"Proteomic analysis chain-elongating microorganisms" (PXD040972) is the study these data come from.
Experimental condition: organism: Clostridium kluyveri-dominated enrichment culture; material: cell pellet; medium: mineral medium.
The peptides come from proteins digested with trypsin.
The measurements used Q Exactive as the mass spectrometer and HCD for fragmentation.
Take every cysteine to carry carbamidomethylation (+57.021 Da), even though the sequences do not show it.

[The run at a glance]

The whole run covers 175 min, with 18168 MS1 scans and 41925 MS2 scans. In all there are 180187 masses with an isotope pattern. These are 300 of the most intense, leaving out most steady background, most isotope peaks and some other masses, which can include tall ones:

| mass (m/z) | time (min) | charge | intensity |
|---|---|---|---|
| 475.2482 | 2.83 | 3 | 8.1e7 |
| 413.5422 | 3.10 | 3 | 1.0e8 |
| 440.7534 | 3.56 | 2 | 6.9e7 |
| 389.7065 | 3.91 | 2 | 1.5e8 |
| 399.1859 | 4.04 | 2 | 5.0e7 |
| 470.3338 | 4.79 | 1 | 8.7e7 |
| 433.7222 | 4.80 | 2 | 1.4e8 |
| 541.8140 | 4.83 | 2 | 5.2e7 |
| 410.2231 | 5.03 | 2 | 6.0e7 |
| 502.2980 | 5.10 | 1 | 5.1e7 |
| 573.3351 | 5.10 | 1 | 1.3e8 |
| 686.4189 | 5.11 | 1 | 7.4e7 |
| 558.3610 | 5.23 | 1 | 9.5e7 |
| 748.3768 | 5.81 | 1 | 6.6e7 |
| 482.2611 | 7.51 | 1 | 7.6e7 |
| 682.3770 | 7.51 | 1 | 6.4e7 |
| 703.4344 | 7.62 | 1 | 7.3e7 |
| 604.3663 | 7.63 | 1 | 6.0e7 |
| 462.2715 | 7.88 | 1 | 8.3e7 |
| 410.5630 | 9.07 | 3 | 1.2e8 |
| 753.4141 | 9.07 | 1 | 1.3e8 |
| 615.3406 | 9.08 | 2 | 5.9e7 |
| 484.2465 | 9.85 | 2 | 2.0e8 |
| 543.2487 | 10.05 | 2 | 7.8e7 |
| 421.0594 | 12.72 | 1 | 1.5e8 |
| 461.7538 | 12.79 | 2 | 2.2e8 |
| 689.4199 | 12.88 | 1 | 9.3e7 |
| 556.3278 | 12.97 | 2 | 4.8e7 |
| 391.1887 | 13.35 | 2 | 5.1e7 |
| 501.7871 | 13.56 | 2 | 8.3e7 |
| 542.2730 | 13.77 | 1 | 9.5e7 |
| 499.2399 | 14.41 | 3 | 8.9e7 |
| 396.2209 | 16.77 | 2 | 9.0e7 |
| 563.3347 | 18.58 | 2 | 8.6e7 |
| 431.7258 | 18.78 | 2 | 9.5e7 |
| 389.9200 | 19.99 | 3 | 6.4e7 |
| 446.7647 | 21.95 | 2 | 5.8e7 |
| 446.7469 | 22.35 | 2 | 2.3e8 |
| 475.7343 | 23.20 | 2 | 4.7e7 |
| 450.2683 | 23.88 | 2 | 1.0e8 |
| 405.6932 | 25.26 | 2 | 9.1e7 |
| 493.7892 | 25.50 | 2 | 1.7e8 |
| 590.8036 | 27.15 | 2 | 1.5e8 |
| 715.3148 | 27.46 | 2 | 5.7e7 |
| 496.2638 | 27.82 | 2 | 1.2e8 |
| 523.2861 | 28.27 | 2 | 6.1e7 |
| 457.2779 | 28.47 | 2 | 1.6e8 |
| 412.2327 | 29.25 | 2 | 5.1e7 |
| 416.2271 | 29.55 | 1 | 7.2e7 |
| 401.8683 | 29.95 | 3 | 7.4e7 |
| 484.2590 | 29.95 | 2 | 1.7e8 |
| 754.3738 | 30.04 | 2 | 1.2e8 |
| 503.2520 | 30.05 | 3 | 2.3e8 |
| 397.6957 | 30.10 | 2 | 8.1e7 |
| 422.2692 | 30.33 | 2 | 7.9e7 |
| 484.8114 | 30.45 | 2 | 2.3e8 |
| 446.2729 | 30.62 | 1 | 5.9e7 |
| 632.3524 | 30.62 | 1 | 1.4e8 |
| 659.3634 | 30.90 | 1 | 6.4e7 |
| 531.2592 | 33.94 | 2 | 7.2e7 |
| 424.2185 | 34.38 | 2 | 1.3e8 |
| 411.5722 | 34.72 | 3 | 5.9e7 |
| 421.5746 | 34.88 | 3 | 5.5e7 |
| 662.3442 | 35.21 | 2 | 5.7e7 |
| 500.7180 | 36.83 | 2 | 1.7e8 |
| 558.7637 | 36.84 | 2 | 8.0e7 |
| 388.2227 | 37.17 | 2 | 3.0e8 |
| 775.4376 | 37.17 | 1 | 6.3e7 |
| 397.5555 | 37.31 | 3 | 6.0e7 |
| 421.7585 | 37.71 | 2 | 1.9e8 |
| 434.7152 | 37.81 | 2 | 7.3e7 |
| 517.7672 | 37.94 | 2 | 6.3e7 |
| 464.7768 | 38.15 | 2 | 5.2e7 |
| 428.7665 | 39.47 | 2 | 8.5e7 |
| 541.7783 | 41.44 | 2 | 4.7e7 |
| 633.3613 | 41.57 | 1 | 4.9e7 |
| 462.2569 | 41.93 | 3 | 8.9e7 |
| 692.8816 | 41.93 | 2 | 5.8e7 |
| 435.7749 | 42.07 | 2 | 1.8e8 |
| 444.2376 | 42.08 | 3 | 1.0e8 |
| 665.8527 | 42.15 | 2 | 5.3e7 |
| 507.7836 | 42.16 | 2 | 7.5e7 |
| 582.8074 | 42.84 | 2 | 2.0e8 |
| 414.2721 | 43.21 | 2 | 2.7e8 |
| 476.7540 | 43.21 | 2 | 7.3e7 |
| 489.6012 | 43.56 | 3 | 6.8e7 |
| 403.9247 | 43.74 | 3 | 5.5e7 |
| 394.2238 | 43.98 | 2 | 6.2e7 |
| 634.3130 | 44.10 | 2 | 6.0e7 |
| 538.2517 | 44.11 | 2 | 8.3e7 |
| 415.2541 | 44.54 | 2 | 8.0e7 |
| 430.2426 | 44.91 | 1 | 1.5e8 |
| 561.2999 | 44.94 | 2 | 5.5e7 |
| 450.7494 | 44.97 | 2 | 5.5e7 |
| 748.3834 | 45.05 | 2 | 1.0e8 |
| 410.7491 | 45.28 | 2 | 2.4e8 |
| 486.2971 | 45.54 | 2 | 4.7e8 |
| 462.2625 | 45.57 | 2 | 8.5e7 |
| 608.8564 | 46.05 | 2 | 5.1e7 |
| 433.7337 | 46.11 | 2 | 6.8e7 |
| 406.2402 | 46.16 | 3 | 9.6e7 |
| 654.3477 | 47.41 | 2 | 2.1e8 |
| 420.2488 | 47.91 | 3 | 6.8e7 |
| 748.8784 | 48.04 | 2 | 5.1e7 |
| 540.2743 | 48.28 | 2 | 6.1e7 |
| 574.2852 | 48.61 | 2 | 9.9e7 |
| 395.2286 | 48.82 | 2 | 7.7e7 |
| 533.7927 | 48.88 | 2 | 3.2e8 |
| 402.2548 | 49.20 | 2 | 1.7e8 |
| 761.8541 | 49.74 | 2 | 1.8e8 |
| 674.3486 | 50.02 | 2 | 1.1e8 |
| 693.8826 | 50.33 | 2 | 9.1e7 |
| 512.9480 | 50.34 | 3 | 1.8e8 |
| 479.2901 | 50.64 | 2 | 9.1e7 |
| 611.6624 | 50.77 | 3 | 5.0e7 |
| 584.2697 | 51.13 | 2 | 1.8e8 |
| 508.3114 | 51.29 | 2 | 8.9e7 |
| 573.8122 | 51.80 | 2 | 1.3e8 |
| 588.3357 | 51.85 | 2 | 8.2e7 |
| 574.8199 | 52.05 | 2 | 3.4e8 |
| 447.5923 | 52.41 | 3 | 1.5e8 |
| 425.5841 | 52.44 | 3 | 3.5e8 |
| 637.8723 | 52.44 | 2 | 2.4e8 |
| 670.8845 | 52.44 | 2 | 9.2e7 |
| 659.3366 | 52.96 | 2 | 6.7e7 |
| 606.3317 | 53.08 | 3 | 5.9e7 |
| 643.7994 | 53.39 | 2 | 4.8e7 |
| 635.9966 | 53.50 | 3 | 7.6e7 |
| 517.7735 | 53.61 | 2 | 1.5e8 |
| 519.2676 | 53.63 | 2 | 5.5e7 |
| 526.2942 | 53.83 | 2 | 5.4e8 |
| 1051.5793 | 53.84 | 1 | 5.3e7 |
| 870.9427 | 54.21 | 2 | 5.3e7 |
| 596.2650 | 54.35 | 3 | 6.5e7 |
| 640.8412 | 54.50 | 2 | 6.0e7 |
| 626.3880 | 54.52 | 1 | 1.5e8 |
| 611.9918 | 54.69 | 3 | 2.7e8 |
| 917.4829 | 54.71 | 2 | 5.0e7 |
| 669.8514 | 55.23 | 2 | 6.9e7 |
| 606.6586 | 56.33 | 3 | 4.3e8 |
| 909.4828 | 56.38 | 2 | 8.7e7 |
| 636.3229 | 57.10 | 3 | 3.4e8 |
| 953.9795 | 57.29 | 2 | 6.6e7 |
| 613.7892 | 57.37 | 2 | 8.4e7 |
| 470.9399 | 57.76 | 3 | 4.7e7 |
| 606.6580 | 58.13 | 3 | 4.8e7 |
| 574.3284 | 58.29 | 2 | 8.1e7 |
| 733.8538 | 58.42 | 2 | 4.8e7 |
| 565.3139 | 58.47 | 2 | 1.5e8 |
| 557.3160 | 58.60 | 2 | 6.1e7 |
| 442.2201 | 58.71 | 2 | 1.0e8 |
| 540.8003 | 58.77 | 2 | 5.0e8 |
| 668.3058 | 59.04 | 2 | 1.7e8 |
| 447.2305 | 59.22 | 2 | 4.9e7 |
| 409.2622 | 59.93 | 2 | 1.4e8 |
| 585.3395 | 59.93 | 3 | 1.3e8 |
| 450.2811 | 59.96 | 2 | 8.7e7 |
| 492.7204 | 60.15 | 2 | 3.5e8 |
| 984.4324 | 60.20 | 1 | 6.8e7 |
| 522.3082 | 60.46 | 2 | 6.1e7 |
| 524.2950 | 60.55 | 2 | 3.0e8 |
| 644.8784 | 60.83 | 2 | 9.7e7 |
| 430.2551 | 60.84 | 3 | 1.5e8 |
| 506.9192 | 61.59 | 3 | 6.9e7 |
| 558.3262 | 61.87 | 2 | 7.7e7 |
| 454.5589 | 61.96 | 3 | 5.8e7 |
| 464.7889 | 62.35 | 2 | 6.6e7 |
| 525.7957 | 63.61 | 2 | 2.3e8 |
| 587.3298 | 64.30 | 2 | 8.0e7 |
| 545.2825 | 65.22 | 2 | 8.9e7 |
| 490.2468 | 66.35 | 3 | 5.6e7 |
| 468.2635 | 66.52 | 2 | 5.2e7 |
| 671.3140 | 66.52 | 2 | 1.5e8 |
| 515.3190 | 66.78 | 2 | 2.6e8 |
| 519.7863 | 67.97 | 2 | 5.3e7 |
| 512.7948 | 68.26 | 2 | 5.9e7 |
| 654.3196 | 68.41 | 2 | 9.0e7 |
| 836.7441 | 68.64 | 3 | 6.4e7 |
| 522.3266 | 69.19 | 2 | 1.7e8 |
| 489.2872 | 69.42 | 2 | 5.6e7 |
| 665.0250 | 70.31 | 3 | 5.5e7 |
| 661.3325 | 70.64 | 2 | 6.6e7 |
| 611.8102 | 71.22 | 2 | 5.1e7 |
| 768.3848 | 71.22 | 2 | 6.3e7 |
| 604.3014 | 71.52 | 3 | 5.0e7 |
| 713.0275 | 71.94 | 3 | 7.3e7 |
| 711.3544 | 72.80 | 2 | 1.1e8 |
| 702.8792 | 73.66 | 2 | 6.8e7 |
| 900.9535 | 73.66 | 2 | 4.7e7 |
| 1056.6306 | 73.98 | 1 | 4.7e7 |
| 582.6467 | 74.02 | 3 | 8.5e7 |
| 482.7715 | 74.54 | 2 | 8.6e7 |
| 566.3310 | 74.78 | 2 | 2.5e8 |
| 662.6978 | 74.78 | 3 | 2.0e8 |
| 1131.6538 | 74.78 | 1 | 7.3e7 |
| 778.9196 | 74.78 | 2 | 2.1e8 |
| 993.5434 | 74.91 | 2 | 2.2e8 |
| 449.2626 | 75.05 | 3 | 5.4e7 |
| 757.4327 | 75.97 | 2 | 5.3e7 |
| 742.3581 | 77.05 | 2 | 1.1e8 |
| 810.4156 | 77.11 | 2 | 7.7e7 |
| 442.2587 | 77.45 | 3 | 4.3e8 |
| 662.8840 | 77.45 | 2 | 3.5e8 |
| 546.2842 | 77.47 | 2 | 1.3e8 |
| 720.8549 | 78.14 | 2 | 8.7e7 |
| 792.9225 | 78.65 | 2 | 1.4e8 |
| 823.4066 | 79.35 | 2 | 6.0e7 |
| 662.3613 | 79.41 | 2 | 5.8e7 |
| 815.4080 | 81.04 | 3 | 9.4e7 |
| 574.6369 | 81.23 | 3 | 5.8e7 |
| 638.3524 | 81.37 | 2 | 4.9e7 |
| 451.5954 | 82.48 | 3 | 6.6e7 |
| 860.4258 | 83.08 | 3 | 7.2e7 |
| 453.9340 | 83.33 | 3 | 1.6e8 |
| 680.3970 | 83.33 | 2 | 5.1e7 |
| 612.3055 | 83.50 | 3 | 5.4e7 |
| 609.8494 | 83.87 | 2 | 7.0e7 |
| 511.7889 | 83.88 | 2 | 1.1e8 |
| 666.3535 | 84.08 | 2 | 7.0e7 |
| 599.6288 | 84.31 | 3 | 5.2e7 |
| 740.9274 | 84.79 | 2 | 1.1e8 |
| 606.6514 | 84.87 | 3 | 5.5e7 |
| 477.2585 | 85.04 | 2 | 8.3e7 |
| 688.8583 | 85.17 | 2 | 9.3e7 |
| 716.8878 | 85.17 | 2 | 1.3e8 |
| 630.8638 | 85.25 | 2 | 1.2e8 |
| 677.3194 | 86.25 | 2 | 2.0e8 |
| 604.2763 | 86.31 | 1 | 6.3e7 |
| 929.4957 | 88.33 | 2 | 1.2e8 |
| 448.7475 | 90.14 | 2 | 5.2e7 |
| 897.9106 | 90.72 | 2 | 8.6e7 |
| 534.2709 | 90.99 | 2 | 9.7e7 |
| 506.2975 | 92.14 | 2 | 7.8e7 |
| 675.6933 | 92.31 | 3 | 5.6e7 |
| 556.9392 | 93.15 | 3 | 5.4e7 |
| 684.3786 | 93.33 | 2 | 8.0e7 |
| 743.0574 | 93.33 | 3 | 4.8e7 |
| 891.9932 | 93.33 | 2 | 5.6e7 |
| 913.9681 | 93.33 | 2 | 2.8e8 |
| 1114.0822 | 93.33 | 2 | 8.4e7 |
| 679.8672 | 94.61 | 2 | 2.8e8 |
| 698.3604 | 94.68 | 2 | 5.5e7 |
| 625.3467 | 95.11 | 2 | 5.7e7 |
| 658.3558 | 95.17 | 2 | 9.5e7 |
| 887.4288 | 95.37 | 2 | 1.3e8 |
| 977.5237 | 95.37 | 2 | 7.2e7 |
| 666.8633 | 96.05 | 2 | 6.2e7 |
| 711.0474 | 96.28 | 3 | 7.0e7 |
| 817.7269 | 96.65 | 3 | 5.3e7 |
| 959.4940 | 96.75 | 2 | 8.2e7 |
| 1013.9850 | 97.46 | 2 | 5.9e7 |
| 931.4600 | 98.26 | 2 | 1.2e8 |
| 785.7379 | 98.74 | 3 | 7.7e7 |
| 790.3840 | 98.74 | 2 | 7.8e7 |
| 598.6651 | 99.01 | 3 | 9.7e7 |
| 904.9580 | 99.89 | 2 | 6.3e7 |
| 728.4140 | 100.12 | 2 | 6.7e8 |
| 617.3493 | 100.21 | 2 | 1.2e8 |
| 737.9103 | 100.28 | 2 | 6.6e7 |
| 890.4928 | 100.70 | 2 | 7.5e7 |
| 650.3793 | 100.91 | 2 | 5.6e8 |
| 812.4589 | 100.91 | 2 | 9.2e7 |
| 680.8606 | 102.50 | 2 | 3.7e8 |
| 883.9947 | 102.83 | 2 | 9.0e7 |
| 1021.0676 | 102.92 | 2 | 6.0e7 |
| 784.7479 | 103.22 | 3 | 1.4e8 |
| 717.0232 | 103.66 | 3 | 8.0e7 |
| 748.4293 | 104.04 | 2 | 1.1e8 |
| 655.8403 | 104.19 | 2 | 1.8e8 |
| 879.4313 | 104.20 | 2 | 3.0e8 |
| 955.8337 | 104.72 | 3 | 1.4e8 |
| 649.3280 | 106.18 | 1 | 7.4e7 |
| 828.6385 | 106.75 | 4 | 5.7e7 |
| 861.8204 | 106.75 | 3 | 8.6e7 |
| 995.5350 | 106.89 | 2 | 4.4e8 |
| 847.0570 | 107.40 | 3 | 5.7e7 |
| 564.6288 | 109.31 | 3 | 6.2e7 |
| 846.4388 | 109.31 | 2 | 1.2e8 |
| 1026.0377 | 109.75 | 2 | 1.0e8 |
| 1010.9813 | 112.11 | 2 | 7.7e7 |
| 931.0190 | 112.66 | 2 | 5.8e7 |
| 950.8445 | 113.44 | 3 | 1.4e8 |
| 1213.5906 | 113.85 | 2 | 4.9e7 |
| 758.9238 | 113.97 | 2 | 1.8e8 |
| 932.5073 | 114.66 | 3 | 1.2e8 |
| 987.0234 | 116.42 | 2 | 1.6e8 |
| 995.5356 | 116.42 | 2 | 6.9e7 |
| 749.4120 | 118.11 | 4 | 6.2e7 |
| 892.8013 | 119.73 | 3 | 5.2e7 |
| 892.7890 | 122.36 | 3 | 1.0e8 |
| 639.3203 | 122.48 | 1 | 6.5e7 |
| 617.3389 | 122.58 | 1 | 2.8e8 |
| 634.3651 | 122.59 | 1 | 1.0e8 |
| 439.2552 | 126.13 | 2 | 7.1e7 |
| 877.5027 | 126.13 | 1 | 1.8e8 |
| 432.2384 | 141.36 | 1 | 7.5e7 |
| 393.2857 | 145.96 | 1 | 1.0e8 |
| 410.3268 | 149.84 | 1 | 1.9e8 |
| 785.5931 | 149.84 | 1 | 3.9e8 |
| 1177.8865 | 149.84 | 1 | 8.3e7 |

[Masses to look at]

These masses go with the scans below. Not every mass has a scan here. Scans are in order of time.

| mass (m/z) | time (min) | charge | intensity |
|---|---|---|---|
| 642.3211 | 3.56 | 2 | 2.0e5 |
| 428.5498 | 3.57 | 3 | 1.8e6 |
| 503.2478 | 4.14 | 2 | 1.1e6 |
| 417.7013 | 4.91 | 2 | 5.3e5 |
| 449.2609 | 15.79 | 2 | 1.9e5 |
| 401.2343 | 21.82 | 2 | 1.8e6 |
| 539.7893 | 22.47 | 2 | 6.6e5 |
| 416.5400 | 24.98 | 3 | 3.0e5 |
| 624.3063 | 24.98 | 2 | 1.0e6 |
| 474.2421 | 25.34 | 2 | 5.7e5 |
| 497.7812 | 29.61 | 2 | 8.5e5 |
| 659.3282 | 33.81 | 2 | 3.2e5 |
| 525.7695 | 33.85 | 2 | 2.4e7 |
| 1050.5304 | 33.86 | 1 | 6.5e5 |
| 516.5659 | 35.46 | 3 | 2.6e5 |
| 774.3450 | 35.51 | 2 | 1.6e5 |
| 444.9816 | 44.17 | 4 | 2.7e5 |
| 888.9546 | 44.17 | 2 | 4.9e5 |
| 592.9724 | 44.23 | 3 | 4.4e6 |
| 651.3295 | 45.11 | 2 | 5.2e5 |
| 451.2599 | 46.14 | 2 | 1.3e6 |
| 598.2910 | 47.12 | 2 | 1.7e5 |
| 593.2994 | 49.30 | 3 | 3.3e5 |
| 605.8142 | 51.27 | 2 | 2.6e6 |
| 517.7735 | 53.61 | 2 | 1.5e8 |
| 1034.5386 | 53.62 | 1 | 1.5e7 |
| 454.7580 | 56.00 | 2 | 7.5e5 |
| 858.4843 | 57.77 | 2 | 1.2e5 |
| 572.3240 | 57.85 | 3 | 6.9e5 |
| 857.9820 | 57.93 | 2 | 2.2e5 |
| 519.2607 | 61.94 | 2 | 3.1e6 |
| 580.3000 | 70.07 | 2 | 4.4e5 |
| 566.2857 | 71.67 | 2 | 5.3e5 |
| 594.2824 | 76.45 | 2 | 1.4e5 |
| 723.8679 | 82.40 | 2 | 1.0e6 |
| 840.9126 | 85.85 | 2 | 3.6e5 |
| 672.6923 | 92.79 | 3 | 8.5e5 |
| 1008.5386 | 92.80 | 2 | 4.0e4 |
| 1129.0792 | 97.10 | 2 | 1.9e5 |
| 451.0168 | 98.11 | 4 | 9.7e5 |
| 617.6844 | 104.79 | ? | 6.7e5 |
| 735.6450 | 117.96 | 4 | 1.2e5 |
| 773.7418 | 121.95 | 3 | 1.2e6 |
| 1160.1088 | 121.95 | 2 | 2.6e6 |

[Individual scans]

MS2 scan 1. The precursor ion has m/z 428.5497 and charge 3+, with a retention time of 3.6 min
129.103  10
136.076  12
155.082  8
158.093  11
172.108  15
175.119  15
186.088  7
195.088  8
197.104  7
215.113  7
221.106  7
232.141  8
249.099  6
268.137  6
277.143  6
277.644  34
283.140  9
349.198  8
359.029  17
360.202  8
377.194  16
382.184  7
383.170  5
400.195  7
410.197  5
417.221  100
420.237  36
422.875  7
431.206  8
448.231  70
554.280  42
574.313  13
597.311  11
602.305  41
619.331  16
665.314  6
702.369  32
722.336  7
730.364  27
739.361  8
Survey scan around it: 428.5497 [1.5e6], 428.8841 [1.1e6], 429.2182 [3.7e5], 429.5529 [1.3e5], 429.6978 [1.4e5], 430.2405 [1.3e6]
Proposed sequence: RGYAPGQHGQGR
Assignment confidence: confident, 99%
Fragment annotation:
175.119: y1
232.141: y2
360.202: y3
417.221: y4
554.280: y5
277.644: y5(2+)
739.361: y7
377.194: b3
448.231: b4
602.305: b6
730.364: b7
158.093: y1-NH3
215.113: y2-NH3
400.195: y4-NH3
665.314: y6-NH3
722.336: y7-NH3
410.197: y8-NH3(2+)
197.104: b2-NH3
431.206: b4-NH3
349.198: a3
420.237: a4
574.313: a6
702.369: a7
422.875: precursor-NH3(3+)
155.082: int. PG
186.088: int. GQ
195.088: int. HG
283.140: int. PGQ
136.076: immonium Y

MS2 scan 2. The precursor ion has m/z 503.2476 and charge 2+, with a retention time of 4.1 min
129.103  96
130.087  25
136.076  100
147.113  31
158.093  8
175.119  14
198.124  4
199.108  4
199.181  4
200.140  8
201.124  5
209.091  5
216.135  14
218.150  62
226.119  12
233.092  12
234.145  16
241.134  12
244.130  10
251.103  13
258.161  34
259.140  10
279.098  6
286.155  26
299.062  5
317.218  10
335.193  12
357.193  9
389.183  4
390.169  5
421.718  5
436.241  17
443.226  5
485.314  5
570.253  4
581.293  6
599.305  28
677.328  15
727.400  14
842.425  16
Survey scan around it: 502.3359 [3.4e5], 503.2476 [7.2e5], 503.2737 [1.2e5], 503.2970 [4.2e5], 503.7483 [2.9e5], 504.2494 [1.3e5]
Proposed sequence: YDKYTTSK
Assignment confidence: confident, 99%
Fragment annotation:
147.113: y1
234.145: y2
335.193: y3
436.241: y4
599.305: y5
727.400: y6
842.425: y7
421.718: y7(2+)
279.098: b2
570.253: b4
129.103: y1-H2O
130.087: y1-NH3
216.135: y2-H2O
581.293: y5-H2O
389.183: b3-H2O
390.169: b3-NH3
251.103: a2
244.130: int. DK
136.076: immonium Y

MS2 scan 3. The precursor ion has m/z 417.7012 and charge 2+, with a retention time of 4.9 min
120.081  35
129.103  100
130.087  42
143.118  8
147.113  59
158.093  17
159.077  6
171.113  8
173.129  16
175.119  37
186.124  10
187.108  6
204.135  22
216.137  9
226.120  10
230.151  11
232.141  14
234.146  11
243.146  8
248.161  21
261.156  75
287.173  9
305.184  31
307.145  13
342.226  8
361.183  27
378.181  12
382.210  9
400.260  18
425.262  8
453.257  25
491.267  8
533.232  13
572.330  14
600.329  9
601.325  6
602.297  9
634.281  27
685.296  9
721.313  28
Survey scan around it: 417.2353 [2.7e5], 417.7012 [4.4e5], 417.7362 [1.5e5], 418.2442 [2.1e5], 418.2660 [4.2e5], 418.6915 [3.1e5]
Proposed sequence: ISTGDEGR
Assignment confidence: confident, 99%
Fragment annotation:
175.119: y1
232.141: y2
361.183: y3
533.232: y5
634.281: y6
721.313: y7
158.093: y1-NH3
173.129: a2

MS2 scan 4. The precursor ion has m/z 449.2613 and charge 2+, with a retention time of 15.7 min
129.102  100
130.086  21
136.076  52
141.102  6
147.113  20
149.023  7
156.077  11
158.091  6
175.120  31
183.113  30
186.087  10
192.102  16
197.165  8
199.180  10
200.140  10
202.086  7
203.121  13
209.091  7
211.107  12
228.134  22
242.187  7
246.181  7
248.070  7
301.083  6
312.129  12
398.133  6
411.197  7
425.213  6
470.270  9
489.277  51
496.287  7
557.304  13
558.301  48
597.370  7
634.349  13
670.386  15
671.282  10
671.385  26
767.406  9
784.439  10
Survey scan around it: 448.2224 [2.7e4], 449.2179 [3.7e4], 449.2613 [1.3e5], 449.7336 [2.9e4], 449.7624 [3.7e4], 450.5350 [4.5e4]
Proposed sequence: LNLSSHVK
Assignment confidence: fairly confident, 95%
Fragment annotation:
147.113: y1
246.181: y2
470.270: y4
557.304: y5
670.386: y6
784.439: y7
228.134: b2
129.102: y1-H2O
130.086: y1-NH3
767.406: y7-NH3
211.107: b2-NH3
200.140: a2
312.129: int. SSH
411.197: int. SSHV
425.213: int. LSSH

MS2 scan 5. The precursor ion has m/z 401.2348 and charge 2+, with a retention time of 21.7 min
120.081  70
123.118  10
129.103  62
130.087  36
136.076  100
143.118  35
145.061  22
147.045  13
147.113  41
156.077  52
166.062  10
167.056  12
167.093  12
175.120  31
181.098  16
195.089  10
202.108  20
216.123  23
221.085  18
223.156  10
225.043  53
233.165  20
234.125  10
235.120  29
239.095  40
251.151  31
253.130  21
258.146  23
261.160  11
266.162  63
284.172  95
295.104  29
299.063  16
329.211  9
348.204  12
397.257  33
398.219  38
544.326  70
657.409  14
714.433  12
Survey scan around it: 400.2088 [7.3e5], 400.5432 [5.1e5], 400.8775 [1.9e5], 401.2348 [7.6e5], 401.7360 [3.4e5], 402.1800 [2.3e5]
Proposed sequence: SGLFIHK
Assignment confidence: confident, 99%
Fragment annotation:
147.113: y1
284.172: y2
397.257: y3
544.326: y4
657.409: y5
329.211: y5(2+)
714.433: y6
145.061: b2
258.146: b3
129.103: y1-H2O
130.087: y1-NH3
266.162: y2-H2O
398.219: int. FIH
120.081: immonium F

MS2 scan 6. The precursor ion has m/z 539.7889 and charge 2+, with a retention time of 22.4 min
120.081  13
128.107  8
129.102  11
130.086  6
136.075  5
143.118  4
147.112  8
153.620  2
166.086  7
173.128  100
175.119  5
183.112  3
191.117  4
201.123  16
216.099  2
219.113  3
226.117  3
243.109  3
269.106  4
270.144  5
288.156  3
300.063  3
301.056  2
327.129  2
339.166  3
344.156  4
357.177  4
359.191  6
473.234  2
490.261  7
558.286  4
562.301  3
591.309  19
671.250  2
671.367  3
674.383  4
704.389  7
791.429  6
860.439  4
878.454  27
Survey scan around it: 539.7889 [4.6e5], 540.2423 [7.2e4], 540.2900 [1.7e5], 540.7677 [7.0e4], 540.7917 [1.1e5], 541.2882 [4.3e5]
Proposed sequence: SISSITNQTK
Assignment confidence: confident, 99%
Fragment annotation:
147.112: y1
490.261: y4
591.309: y5
704.389: y6
791.429: y7
878.454: y8
201.123: b2
288.156: b3
129.102: y1-H2O
130.086: y1-NH3
359.191: y3-NH3
473.234: y4-NH3
860.439: y8-H2O
183.112: b2-H2O
270.144: b3-H2O
357.177: b4-H2O
173.128: a2
216.099: int. TN
243.109: int. NQ
344.156: int. TNQ

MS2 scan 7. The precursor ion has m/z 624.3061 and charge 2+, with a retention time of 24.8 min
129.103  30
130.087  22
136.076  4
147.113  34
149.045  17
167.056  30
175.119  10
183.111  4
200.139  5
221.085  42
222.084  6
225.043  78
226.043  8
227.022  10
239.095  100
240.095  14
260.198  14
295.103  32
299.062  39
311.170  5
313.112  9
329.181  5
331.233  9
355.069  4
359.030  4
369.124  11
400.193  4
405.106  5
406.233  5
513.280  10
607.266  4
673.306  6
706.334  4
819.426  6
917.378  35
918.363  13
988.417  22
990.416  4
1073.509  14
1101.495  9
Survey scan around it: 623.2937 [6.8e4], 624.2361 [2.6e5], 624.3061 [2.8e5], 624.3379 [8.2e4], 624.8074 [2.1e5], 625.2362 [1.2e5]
Proposed sequence: RNEICEDALK
Assignment confidence: confident, 99%
Fragment annotation:
147.113: y1
260.198: y2
331.233: y3
400.193: b3
513.280: b4
673.306: b5
917.378: b7
988.417: b8
1101.495: b9
129.103: y1-H2O
130.087: y1-NH3
1073.509: a9
405.106: int. CED

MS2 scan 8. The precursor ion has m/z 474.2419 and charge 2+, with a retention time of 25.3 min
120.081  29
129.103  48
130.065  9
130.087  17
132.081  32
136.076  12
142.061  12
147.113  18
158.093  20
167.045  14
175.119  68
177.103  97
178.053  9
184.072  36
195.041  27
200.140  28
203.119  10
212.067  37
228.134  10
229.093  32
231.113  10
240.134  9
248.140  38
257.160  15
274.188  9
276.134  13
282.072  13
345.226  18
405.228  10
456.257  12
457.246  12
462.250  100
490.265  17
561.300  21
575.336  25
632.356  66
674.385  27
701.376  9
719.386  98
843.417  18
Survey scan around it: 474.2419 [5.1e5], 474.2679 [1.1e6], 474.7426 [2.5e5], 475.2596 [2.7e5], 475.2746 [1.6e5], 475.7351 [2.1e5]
Proposed sequence: NNSGLGMVR
Assignment confidence: confident, 99%
Fragment annotation:
175.119: y1
274.188: y2
405.228: y3
462.250: y4
575.336: y5
632.356: y6
719.386: y7
229.093: b2
158.093: y1-NH3
257.160: y2-NH3
701.376: y7-H2O
212.067: b2-NH3
228.134: int. GLG

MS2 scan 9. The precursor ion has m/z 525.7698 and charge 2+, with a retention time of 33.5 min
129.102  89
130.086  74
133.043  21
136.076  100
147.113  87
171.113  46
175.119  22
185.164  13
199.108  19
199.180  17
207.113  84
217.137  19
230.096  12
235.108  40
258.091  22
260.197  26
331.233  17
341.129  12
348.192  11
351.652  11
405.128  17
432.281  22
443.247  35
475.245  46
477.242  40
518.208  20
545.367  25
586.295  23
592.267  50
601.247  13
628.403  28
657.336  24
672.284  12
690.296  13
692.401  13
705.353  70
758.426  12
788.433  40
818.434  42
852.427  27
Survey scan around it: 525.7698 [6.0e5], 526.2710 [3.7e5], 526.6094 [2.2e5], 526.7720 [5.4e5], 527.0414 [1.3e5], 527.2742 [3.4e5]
Proposed sequence: TPCM[Oxidation]LTAIK
Assignment confidence: confident, 99%
Fragment annotation:
147.113: y1
260.197: y2
331.233: y3
432.281: y4
545.367: y5
692.401: y6
852.427: y7
475.245: y8(2+)
199.108: b2
129.102: y1-H2O
130.086: y1-NH3
628.403: y6-CH4SO
788.433: y7-CH4SO
443.247: y8-CH4SO(2+)
341.129: b3-H2O
601.247: b5-H2O
171.113: a2
405.128: int. PCM[Oxidation]
518.208: int. PCM[Oxidation]L
690.296: int. PCM[Oxidation]LTA
133.043: immonium C(cam)

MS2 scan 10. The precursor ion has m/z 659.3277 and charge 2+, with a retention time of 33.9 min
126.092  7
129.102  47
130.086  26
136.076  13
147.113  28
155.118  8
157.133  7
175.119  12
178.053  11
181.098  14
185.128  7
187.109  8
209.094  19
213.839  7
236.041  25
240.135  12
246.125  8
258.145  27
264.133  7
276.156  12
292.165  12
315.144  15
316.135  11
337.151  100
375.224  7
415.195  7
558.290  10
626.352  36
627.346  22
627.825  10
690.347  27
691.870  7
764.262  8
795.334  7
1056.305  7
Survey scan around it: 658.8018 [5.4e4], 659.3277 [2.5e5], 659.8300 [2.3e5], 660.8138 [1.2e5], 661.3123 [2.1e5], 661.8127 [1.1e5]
Proposed sequence: [Gln->pyro-Glu]-QPQYKPM[Oxidation]AVEK
Assignment confidence: confident, 99%
Fragment annotation:
147.113: y1
276.156: y2
375.224: y3
690.347: y6
209.094: b2
337.151: b3
129.102: y1-H2O
130.086: y1-NH3
258.145: y2-H2O
626.352: y6-CH4SO
181.098: a2
292.165: int. YK
316.135: int. PM[Oxidation]A
136.076: immonium Y

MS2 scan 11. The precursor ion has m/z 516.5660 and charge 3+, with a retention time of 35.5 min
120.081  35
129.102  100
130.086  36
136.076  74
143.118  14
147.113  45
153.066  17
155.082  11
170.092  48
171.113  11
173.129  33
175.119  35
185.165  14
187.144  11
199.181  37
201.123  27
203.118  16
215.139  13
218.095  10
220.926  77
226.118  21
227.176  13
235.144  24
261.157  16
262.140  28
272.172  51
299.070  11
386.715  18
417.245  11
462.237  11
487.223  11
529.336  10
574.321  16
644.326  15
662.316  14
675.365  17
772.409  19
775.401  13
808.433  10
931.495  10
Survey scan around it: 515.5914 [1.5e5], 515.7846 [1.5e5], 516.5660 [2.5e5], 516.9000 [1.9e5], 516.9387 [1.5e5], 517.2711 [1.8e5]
Proposed sequence: NMSIEHQAM[Oxidation]EVDK
Assignment confidence: fairly confident, 90%
Fragment annotation:
147.113: y1
262.140: y2
487.223: y8(2+)
129.102: y1-H2O
130.086: y1-NH3
644.326: y6-CH4SO
218.095: a2

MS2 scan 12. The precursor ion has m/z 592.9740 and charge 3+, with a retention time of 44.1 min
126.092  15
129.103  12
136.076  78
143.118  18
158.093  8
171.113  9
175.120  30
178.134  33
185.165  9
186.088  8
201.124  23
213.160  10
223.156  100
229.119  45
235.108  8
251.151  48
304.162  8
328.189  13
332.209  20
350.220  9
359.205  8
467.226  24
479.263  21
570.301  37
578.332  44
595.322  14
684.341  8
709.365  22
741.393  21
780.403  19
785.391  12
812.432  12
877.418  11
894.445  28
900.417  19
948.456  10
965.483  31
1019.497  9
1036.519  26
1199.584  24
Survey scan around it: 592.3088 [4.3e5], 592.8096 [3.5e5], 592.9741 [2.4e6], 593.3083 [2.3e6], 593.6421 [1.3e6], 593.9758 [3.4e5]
Proposed sequence: HIVEVYAANANKYER
Assignment confidence: confident, 99%
Fragment annotation:
175.120: y1
304.162: y2
467.226: y3
595.322: y4
709.365: y5
780.403: y6
894.445: y7
965.483: y8
1036.519: y9
1199.584: y10
251.151: b2
350.220: b3
479.263: b4
578.332: b5
741.393: b6
812.432: b7
158.093: y1-NH3
877.418: y7-NH3
948.456: y8-NH3
1019.497: y9-NH3
332.209: b3-H2O
223.156: a2
185.165: int. IV-CO
186.088: int. AN
201.124: int. VE-CO
213.160: int. IV
229.119: int. VE
235.108: int. YA
328.189: int. VEV
136.076: immonium Y

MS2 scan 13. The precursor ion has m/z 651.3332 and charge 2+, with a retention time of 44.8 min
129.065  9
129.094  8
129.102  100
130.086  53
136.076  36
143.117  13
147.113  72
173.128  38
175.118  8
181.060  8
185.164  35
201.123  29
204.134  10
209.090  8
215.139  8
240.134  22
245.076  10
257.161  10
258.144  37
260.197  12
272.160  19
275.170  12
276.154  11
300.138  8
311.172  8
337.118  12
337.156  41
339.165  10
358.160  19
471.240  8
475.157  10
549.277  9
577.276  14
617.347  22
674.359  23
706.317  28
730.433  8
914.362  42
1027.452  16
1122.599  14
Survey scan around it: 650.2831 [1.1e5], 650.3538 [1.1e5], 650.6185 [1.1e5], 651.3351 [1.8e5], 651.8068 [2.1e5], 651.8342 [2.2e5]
Compared with scan 10, the neutral mass is about 15.99 Da lighter. Recurring here: scan 10's b2, b3, y1 and y2. Moved by the same mass: scan 10's y6 to 674.359.
Proposed sequence: [Gln->pyro-Glu]-QPQYKPMAVEK
Assignment confidence: confident, 98%
Fragment annotation:
147.113: y1
276.154: y2
674.359: y6
209.090: b2
337.156: b3
129.102: y1-H2O
130.086: y1-NH3
258.144: y2-H2O
300.138: int. PMA
136.076: immonium Y

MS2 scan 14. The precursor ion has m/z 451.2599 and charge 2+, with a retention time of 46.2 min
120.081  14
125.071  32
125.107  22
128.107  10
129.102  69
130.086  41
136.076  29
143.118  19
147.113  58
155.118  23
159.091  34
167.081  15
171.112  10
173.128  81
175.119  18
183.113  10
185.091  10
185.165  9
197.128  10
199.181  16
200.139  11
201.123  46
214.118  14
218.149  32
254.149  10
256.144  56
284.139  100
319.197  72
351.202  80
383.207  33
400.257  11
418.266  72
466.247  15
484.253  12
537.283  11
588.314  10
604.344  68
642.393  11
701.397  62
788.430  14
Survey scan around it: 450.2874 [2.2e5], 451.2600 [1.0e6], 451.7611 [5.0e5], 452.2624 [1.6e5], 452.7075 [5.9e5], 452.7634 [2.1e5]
Proposed sequence: LSPWVTAK
Assignment confidence: confident, 99%
Fragment annotation:
147.113: y1
218.149: y2
319.197: y3
418.266: y4
604.344: y5
701.397: y6
351.202: y6(2+)
788.430: y7
201.123: b2
484.253: b4
129.102: y1-H2O
130.086: y1-NH3
200.139: y2-H2O
400.257: y4-H2O
183.113: b2-H2O
466.247: b4-H2O
173.128: a2
167.081: int. SP-H2O
185.091: int. SP
256.144: int. PW-CO
284.139: int. PW
383.207: int. PWV
159.091: immonium W

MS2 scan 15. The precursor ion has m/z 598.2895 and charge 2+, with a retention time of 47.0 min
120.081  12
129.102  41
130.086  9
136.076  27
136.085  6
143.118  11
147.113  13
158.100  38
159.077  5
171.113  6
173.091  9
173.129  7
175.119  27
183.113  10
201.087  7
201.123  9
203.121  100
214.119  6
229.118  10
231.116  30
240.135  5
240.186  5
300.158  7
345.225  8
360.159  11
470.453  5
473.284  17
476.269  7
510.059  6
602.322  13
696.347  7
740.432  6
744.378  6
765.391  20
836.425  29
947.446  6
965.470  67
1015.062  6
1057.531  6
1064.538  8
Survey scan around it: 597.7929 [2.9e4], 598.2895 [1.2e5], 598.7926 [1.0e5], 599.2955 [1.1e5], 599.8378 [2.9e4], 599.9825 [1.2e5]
Proposed sequence: MVEAYEQGLR
Assignment confidence: confident, 99%
Fragment annotation:
175.119: y1
345.225: y3
473.284: y4
602.322: y5
765.391: y6
836.425: y7
965.470: y8
1064.538: y9
231.116: b2
360.159: b3
203.121: a2
143.118: int. GL-CO
171.113: int. GL
173.091: int. EA-CO
201.087: int. EA
201.123: int. VE-CO
229.118: int. VE
300.158: int. VEA
136.076: immonium Y

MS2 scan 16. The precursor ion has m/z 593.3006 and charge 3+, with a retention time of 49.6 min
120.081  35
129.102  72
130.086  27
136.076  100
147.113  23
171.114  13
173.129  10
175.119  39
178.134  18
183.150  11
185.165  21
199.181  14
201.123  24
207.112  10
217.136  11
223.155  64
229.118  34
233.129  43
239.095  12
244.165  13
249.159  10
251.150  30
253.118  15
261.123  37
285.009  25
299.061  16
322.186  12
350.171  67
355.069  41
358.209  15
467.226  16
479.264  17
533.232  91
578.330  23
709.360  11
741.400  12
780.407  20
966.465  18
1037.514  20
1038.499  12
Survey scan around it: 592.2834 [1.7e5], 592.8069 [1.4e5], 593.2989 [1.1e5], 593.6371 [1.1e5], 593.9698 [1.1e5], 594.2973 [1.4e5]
Relative to scan 12, this peptide measures about 0.98 Da heavier. Recurring here: that scan's b2, b4, b5, b6, y1, y3, y5 and y6. Shifted by that mass: that scan's y8 to 966.465, y9 to 1037.514.
Proposed sequence: HIVEVYAAN[Deamidated]ANKYER
Assignment confidence: fairly confident, 90%
Fragment annotation:
175.119: y1
467.226: y3
709.360: y5
780.407: y6
966.465: y8
1037.514: y9
251.150: b2
479.264: b4
578.330: b5
741.400: b6
223.155: a2
136.076: immonium Y

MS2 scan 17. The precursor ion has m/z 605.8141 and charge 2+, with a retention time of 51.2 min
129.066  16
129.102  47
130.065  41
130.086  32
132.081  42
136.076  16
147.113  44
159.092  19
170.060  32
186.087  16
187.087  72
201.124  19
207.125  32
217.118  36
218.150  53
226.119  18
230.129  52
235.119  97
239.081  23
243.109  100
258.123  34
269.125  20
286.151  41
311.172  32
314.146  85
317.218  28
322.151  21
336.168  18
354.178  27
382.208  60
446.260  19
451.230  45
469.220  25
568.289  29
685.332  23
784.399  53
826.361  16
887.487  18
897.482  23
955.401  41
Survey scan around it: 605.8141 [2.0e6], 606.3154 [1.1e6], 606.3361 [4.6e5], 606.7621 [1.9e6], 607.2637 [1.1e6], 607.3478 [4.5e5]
Proposed sequence: AGNAIVFSPHPT
Assignment confidence: confident, 99%
Fragment annotation:
217.118: y2
354.178: y3
451.230: y4
685.332: y6
784.399: y7
897.482: y8
129.066: b2
243.109: b3
314.146: b4
336.168: y3-H2O
286.151: a4
322.151: int. SPH
469.220: int. FSPH

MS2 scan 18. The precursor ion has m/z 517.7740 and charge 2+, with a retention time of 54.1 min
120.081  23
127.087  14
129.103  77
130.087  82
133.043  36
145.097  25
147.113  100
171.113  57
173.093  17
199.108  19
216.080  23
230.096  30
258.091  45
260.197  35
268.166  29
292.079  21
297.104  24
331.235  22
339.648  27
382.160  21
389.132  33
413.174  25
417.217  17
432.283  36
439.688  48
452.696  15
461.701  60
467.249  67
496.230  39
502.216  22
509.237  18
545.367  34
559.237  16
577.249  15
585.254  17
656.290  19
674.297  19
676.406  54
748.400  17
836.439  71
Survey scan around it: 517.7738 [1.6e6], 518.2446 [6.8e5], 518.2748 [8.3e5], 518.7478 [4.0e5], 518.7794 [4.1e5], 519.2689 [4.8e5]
Compared with scan 9, the neutral mass is about 15.99 Da lighter. The peaks in common include scan 9's b2, y1, y2, y3, y4 and y5. Moved by the same mass, divided by the ion's charge: that scan's y6 to 676.406, y7 to 836.439, y8(2+) to 467.249.
Proposed sequence: TPCMLTAIK
Assignment confidence: confident, 99%
Fragment annotation:
147.113: y1
260.197: y2
331.235: y3
432.283: y4
545.367: y5
676.406: y6
836.439: y7
467.249: y8(2+)
199.108: b2
129.103: y1-H2O
130.087: y1-NH3
585.254: b5-H2O
171.113: a2
145.097: int. TA-CO
173.093: int. TA
230.096: int. PC-CO
258.091: int. PC
292.079: int. CM
389.132: int. PCM
417.217: int. MLTA
502.216: int. PCML
674.297: int. PCMLTA
133.043: immonium C(cam)

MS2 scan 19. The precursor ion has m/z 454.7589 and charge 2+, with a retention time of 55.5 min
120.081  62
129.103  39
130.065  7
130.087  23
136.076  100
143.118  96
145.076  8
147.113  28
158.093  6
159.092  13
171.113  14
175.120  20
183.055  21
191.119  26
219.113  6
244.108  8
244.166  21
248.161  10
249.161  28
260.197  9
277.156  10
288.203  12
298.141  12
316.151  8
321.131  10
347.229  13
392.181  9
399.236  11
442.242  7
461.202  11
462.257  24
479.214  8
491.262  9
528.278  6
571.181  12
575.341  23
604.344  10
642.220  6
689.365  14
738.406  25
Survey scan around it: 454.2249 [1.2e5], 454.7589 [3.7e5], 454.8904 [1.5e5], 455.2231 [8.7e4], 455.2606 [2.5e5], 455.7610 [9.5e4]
Proposed sequence: GLYIDSIK
Assignment confidence: confident, 98%
Fragment annotation:
147.113: y1
260.197: y2
347.229: y3
462.257: y4
575.341: y5
738.406: y6
171.113: b2
129.103: y1-H2O
130.087: y1-NH3
143.118: a2
249.161: int. LY-CO
277.156: int. LY
298.141: int. IDS-H2O
316.151: int. IDS
392.181: int. YID
479.214: int. YIDS
136.076: immonium Y

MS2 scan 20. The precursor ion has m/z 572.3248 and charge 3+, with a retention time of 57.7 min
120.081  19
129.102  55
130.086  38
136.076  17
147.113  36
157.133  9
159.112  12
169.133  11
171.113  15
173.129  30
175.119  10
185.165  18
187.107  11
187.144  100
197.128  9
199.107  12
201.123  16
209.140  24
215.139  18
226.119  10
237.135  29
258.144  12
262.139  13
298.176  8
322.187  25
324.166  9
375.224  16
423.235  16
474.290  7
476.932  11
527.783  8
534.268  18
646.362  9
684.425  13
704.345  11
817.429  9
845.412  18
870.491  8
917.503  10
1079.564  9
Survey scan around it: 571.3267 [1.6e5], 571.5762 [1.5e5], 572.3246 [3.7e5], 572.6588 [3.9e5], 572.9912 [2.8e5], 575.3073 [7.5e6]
Proposed sequence: TITVSTNKGEPIVLDK
Assignment confidence: fairly confident, 90%
Fragment annotation:
147.113: y1
262.139: y2
375.224: y3
474.290: y4
684.425: y6
870.491: y8
215.139: b2
423.235: b8(2+)
129.102: y1-H2O
130.086: y1-NH3
197.128: b2-H2O
298.176: b3-H2O
187.144: a2

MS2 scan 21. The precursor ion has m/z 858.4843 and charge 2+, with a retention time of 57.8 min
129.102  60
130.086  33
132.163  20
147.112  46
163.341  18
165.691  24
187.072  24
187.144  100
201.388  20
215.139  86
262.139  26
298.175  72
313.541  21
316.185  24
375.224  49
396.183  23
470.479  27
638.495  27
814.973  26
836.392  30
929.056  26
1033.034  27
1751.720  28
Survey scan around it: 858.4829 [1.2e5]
Proposed sequence: TITVSTNKGEPIVLDK via the M+1 peak
Assignment confidence: fairly confident, 90%
Fragment annotation:
147.112: y1
262.139: y2
375.224: y3
215.139: b2
316.185: b3
129.102: y1-H2O
130.086: y1-NH3
298.175: b3-H2O
187.144: a2
187.072: int. GE

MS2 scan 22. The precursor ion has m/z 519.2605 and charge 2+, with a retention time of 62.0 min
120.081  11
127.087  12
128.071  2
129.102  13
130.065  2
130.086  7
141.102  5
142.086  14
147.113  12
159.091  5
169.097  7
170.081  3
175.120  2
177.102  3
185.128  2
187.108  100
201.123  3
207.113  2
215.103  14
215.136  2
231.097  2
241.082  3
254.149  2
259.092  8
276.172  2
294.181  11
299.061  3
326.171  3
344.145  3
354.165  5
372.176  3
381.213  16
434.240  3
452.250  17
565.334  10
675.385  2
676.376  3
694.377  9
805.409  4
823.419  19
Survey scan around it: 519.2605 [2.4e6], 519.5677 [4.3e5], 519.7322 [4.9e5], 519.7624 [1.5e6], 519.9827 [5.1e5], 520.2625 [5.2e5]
Proposed sequence: DVEEIASFK
Assignment confidence: confident, 99%
Fragment annotation:
147.113: y1
294.181: y2
381.213: y3
452.250: y4
565.334: y5
694.377: y6
823.419: y7
215.103: b2
344.145: b3
129.102: y1-H2O
130.086: y1-NH3
276.172: y2-H2O
434.240: y4-H2O
805.409: y7-H2O
187.108: a2
185.128: int. IA
231.097: int. EE-CO
241.082: int. EE-H2O
259.092: int. EE
354.165: int. EEI-H2O
372.176: int. EEI
120.081: immonium F

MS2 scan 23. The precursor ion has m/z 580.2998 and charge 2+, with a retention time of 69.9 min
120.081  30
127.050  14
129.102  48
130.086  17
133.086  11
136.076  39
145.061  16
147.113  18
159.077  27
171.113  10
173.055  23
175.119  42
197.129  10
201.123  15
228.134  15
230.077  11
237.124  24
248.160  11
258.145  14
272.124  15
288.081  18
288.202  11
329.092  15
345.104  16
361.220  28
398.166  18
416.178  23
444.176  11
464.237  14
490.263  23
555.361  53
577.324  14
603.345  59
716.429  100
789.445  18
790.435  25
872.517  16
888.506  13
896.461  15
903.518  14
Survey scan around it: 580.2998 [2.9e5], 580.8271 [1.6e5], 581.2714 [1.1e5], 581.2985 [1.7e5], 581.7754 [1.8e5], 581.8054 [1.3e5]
Proposed sequence: N[Deamidated]GDGVIVESIR
Assignment confidence: confident, 98%
Fragment annotation:
175.119: y1
288.202: y2
603.345: y5
716.429: y6
872.517: y8
173.055: b2
288.081: b3
345.104: b4
444.176: b5
145.061: a2
416.178: a5
230.077: int. GDG
272.124: int. DGV

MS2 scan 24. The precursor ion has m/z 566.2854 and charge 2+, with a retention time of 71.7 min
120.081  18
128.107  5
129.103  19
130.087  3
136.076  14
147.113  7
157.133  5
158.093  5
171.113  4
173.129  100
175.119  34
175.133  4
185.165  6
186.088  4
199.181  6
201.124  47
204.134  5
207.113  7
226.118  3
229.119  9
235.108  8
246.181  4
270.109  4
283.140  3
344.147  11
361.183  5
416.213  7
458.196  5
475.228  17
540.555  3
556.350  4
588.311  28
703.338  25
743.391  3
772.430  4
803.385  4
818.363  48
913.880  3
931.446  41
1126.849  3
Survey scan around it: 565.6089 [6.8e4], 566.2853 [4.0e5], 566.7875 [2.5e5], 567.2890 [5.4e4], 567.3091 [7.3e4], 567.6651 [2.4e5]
Proposed sequence: SLIDDINADR
Assignment confidence: confident, 99%
Fragment annotation:
175.119: y1
361.183: y3
475.228: y4
588.311: y5
703.338: y6
818.363: y7
931.446: y8
201.124: b2
158.093: y1-NH3
458.196: y4-NH3
173.129: a2
186.088: int. NA
229.119: int. ID
344.147: int. IDD

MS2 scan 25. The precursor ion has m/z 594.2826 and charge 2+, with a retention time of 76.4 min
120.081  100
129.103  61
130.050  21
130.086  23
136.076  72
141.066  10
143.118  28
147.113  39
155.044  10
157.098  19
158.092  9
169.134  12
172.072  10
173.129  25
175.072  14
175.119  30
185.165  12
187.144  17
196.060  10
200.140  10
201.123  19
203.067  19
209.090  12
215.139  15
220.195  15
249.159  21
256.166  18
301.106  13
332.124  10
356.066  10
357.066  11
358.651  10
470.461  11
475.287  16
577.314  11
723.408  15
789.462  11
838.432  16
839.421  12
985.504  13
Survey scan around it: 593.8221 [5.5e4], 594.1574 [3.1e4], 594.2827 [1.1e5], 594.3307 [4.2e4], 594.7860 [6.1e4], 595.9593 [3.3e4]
Proposed sequence: DSFDFTGTGIK
Assignment confidence: fairly confident, 95%
Fragment annotation:
147.113: y1
475.287: y5
723.408: y7
838.432: y8
985.504: y9
203.067: b2
129.103: y1-H2O
130.086: y1-NH3
332.124: b3-H2O
175.072: a2
120.081: immonium F

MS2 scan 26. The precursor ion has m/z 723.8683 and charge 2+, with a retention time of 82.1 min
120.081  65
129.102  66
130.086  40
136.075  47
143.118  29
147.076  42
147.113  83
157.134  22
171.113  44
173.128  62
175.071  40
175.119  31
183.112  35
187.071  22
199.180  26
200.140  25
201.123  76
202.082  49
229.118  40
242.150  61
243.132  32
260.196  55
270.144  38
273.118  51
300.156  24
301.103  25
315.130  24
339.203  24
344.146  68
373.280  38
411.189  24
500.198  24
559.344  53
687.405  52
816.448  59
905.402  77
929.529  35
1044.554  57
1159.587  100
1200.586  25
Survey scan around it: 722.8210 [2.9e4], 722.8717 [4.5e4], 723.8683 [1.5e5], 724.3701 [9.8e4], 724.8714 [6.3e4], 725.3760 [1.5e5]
Proposed sequence: SSIDDLEQGEILK
Assignment confidence: confident, 99%
Fragment annotation:
147.113: y1
260.196: y2
373.280: y3
559.344: y5
687.405: y6
816.448: y7
929.529: y8
1044.554: y9
1159.587: y10
175.071: b2
129.102: y1-H2O
130.086: y1-NH3
270.144: b3-H2O
500.198: b5-H2O
147.076: a2
173.128: int. SI-CO
183.112: int. SI-H2O
187.071: int. GE
201.123: int. SI
229.118: int. ID
243.132: int. LE
300.156: int. GEI
315.130: int. EQG
344.146: int. IDD

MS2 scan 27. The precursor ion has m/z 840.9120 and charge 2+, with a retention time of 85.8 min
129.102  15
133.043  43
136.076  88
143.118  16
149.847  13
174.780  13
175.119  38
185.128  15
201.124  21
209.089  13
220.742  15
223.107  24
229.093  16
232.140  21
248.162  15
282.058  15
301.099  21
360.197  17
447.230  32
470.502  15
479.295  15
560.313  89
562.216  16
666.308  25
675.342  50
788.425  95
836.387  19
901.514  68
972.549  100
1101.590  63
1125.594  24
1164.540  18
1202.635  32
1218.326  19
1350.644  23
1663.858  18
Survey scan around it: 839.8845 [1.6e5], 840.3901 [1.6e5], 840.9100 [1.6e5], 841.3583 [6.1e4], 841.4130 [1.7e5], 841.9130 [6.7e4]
Proposed sequence: YSNNTEALLDLSQGR
Assignment confidence: confident, 99%
Fragment annotation:
175.119: y1
232.140: y2
360.197: y3
447.230: y4
560.313: y5
675.342: y6
788.425: y7
901.514: y8
972.549: y9
1101.590: y10
1202.635: y11
223.107: a2
185.128: int. AL
201.124: int. LS
229.093: int. NN
136.076: immonium Y

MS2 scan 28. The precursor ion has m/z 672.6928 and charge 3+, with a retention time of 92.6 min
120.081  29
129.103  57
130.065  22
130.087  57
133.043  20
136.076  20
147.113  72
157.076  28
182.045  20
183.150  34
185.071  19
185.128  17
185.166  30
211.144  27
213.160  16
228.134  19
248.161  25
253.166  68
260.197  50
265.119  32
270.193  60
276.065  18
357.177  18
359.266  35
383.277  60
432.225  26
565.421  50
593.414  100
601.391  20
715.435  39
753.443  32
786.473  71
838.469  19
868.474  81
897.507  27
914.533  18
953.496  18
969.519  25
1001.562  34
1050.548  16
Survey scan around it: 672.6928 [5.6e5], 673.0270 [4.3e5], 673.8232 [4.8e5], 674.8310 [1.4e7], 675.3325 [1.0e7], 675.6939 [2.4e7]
Proposed sequence: LRLPLCDM[Oxidation]SQANLEVLK
Assignment confidence: confident, 99%
Fragment annotation:
147.113: y1
260.197: y2
359.266: y3
601.391: y5
715.435: y6
786.473: y7
914.533: y8
1001.562: y9
270.193: b2
383.277: b3
593.414: b5
753.443: b6
868.474: b7
129.103: y1-H2O
130.087: y1-NH3
897.507: y8-NH3
253.166: b2-NH3
565.421: a5
183.150: int. LP-CO
185.166: int. VL-CO
211.144: int. LP
213.160: int. VL
228.134: int. NL
276.065: int. CD
357.177: int. NLE
133.043: immonium C(cam)

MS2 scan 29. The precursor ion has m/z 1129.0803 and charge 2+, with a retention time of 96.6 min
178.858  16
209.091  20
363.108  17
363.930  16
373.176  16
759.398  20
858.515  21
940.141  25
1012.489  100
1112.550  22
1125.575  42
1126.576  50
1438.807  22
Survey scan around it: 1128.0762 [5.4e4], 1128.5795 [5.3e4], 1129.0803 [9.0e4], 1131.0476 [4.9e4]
Proposed sequence: SVGEASQSALSILPSSTSGTFTK via the M+2 peak
Assignment confidence: tentative, 60%
Fragment annotation:
1012.489: y10
1125.575: y11
1438.807: y14
373.176: b4
1112.550: b12-H2O
1126.576: y11+i

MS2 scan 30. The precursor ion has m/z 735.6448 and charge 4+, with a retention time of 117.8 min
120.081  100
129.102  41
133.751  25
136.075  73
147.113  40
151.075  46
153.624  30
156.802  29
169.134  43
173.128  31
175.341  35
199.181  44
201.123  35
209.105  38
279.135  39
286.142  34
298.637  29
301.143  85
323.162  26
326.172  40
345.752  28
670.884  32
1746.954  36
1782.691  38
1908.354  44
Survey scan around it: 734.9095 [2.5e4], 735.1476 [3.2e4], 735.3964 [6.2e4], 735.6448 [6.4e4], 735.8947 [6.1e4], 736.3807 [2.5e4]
Proposed sequence: unknown

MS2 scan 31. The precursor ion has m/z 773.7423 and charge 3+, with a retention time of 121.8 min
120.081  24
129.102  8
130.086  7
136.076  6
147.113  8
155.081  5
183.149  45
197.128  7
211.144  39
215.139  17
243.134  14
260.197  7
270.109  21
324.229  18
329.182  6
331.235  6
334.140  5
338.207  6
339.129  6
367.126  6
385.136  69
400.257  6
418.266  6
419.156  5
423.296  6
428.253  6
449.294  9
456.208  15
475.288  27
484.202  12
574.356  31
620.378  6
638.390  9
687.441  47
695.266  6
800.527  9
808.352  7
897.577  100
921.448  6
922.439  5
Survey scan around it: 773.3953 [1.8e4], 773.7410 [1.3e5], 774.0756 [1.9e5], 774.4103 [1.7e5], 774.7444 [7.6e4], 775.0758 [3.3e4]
Proposed sequence: ELLSEYGFPGDDVPIIVGSALK
Assignment confidence: fairly confident, 90%
Fragment annotation:
147.113: y1
260.197: y2
331.235: y3
418.266: y4
475.288: y5
574.356: y6
687.441: y7
800.527: y8
897.577: y9
449.294: y9(2+)
243.134: b2
129.102: y1-H2O
130.086: y1-NH3
400.257: y4-H2O
338.207: b3-H2O
215.139: a2
155.081: int. PG
183.149: int. PI-CO
197.128: int. VP
211.144: int. PI
270.109: int. PGD
324.229: int. PII
329.182: int. GSAL
385.136: int. PGDD
423.296: int. VPII
484.202: int. PGDDV
120.081: immonium F
136.076: immonium Y

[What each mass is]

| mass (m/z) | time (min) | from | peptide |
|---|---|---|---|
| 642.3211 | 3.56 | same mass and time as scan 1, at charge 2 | RGYAPGQHGQGR |
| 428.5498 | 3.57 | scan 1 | RGYAPGQHGQGR |
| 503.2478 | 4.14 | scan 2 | YDKYTTSK |
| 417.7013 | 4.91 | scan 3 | ISTGDEGR |
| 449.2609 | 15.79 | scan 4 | LNLSSHVK |
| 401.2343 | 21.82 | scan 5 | SGLFIHK |
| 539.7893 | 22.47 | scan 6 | SISSITNQTK |
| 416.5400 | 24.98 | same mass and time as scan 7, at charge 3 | RNEICEDALK |
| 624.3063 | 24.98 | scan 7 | RNEICEDALK |
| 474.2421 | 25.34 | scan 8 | NNSGLGMVR |
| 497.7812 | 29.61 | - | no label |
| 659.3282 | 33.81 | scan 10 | [Gln->pyro-Glu]-QPQYKPM[Oxidation]AVEK |
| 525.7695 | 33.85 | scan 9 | TPCM[Oxidation]LTAIK |
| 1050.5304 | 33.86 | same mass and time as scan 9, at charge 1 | TPCM[Oxidation]LTAIK |
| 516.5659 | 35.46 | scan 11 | NMSIEHQAM[Oxidation]EVDK |
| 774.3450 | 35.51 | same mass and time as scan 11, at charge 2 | NMSIEHQAM[Oxidation]EVDK |
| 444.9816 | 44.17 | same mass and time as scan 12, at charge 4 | HIVEVYAANANKYER |
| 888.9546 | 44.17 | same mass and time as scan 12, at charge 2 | HIVEVYAANANKYER |
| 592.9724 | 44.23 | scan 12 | HIVEVYAANANKYER |
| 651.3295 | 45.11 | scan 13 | [Gln->pyro-Glu]-QPQYKPMAVEK |
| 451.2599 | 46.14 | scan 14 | LSPWVTAK |
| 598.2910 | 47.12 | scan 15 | MVEAYEQGLR |
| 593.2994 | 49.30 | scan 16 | HIVEVYAAN[Deamidated]ANKYER |
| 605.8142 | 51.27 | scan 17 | AGNAIVFSPHPT |
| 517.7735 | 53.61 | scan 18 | TPCMLTAIK |
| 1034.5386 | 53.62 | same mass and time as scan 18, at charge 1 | TPCMLTAIK |
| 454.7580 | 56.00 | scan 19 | GLYIDSIK |
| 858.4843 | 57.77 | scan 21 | TITVSTNKGEPIVLDK via the M+1 peak |
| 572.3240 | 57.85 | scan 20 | TITVSTNKGEPIVLDK |
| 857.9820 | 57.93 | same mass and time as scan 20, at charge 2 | TITVSTNKGEPIVLDK |
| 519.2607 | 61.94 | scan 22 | DVEEIASFK |
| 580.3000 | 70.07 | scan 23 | N[Deamidated]GDGVIVESIR |
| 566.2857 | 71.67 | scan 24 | SLIDDINADR |
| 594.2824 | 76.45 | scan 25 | DSFDFTGTGIK |
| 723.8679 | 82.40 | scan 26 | SSIDDLEQGEILK |
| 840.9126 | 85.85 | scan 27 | YSNNTEALLDLSQGR |
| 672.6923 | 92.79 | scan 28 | LRLPLCDM[Oxidation]SQANLEVLK |
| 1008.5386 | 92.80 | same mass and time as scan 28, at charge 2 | LRLPLCDM[Oxidation]SQANLEVLK |
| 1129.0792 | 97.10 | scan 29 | SVGEASQSALSILPSSTSGTFTK via the M+2 peak (uncertain) |
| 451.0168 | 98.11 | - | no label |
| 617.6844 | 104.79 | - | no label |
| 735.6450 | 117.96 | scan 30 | no label |
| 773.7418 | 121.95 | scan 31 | ELLSEYGFPGDDVPIIVGSALK |
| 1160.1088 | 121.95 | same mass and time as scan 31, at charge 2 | ELLSEYGFPGDDVPIIVGSALK |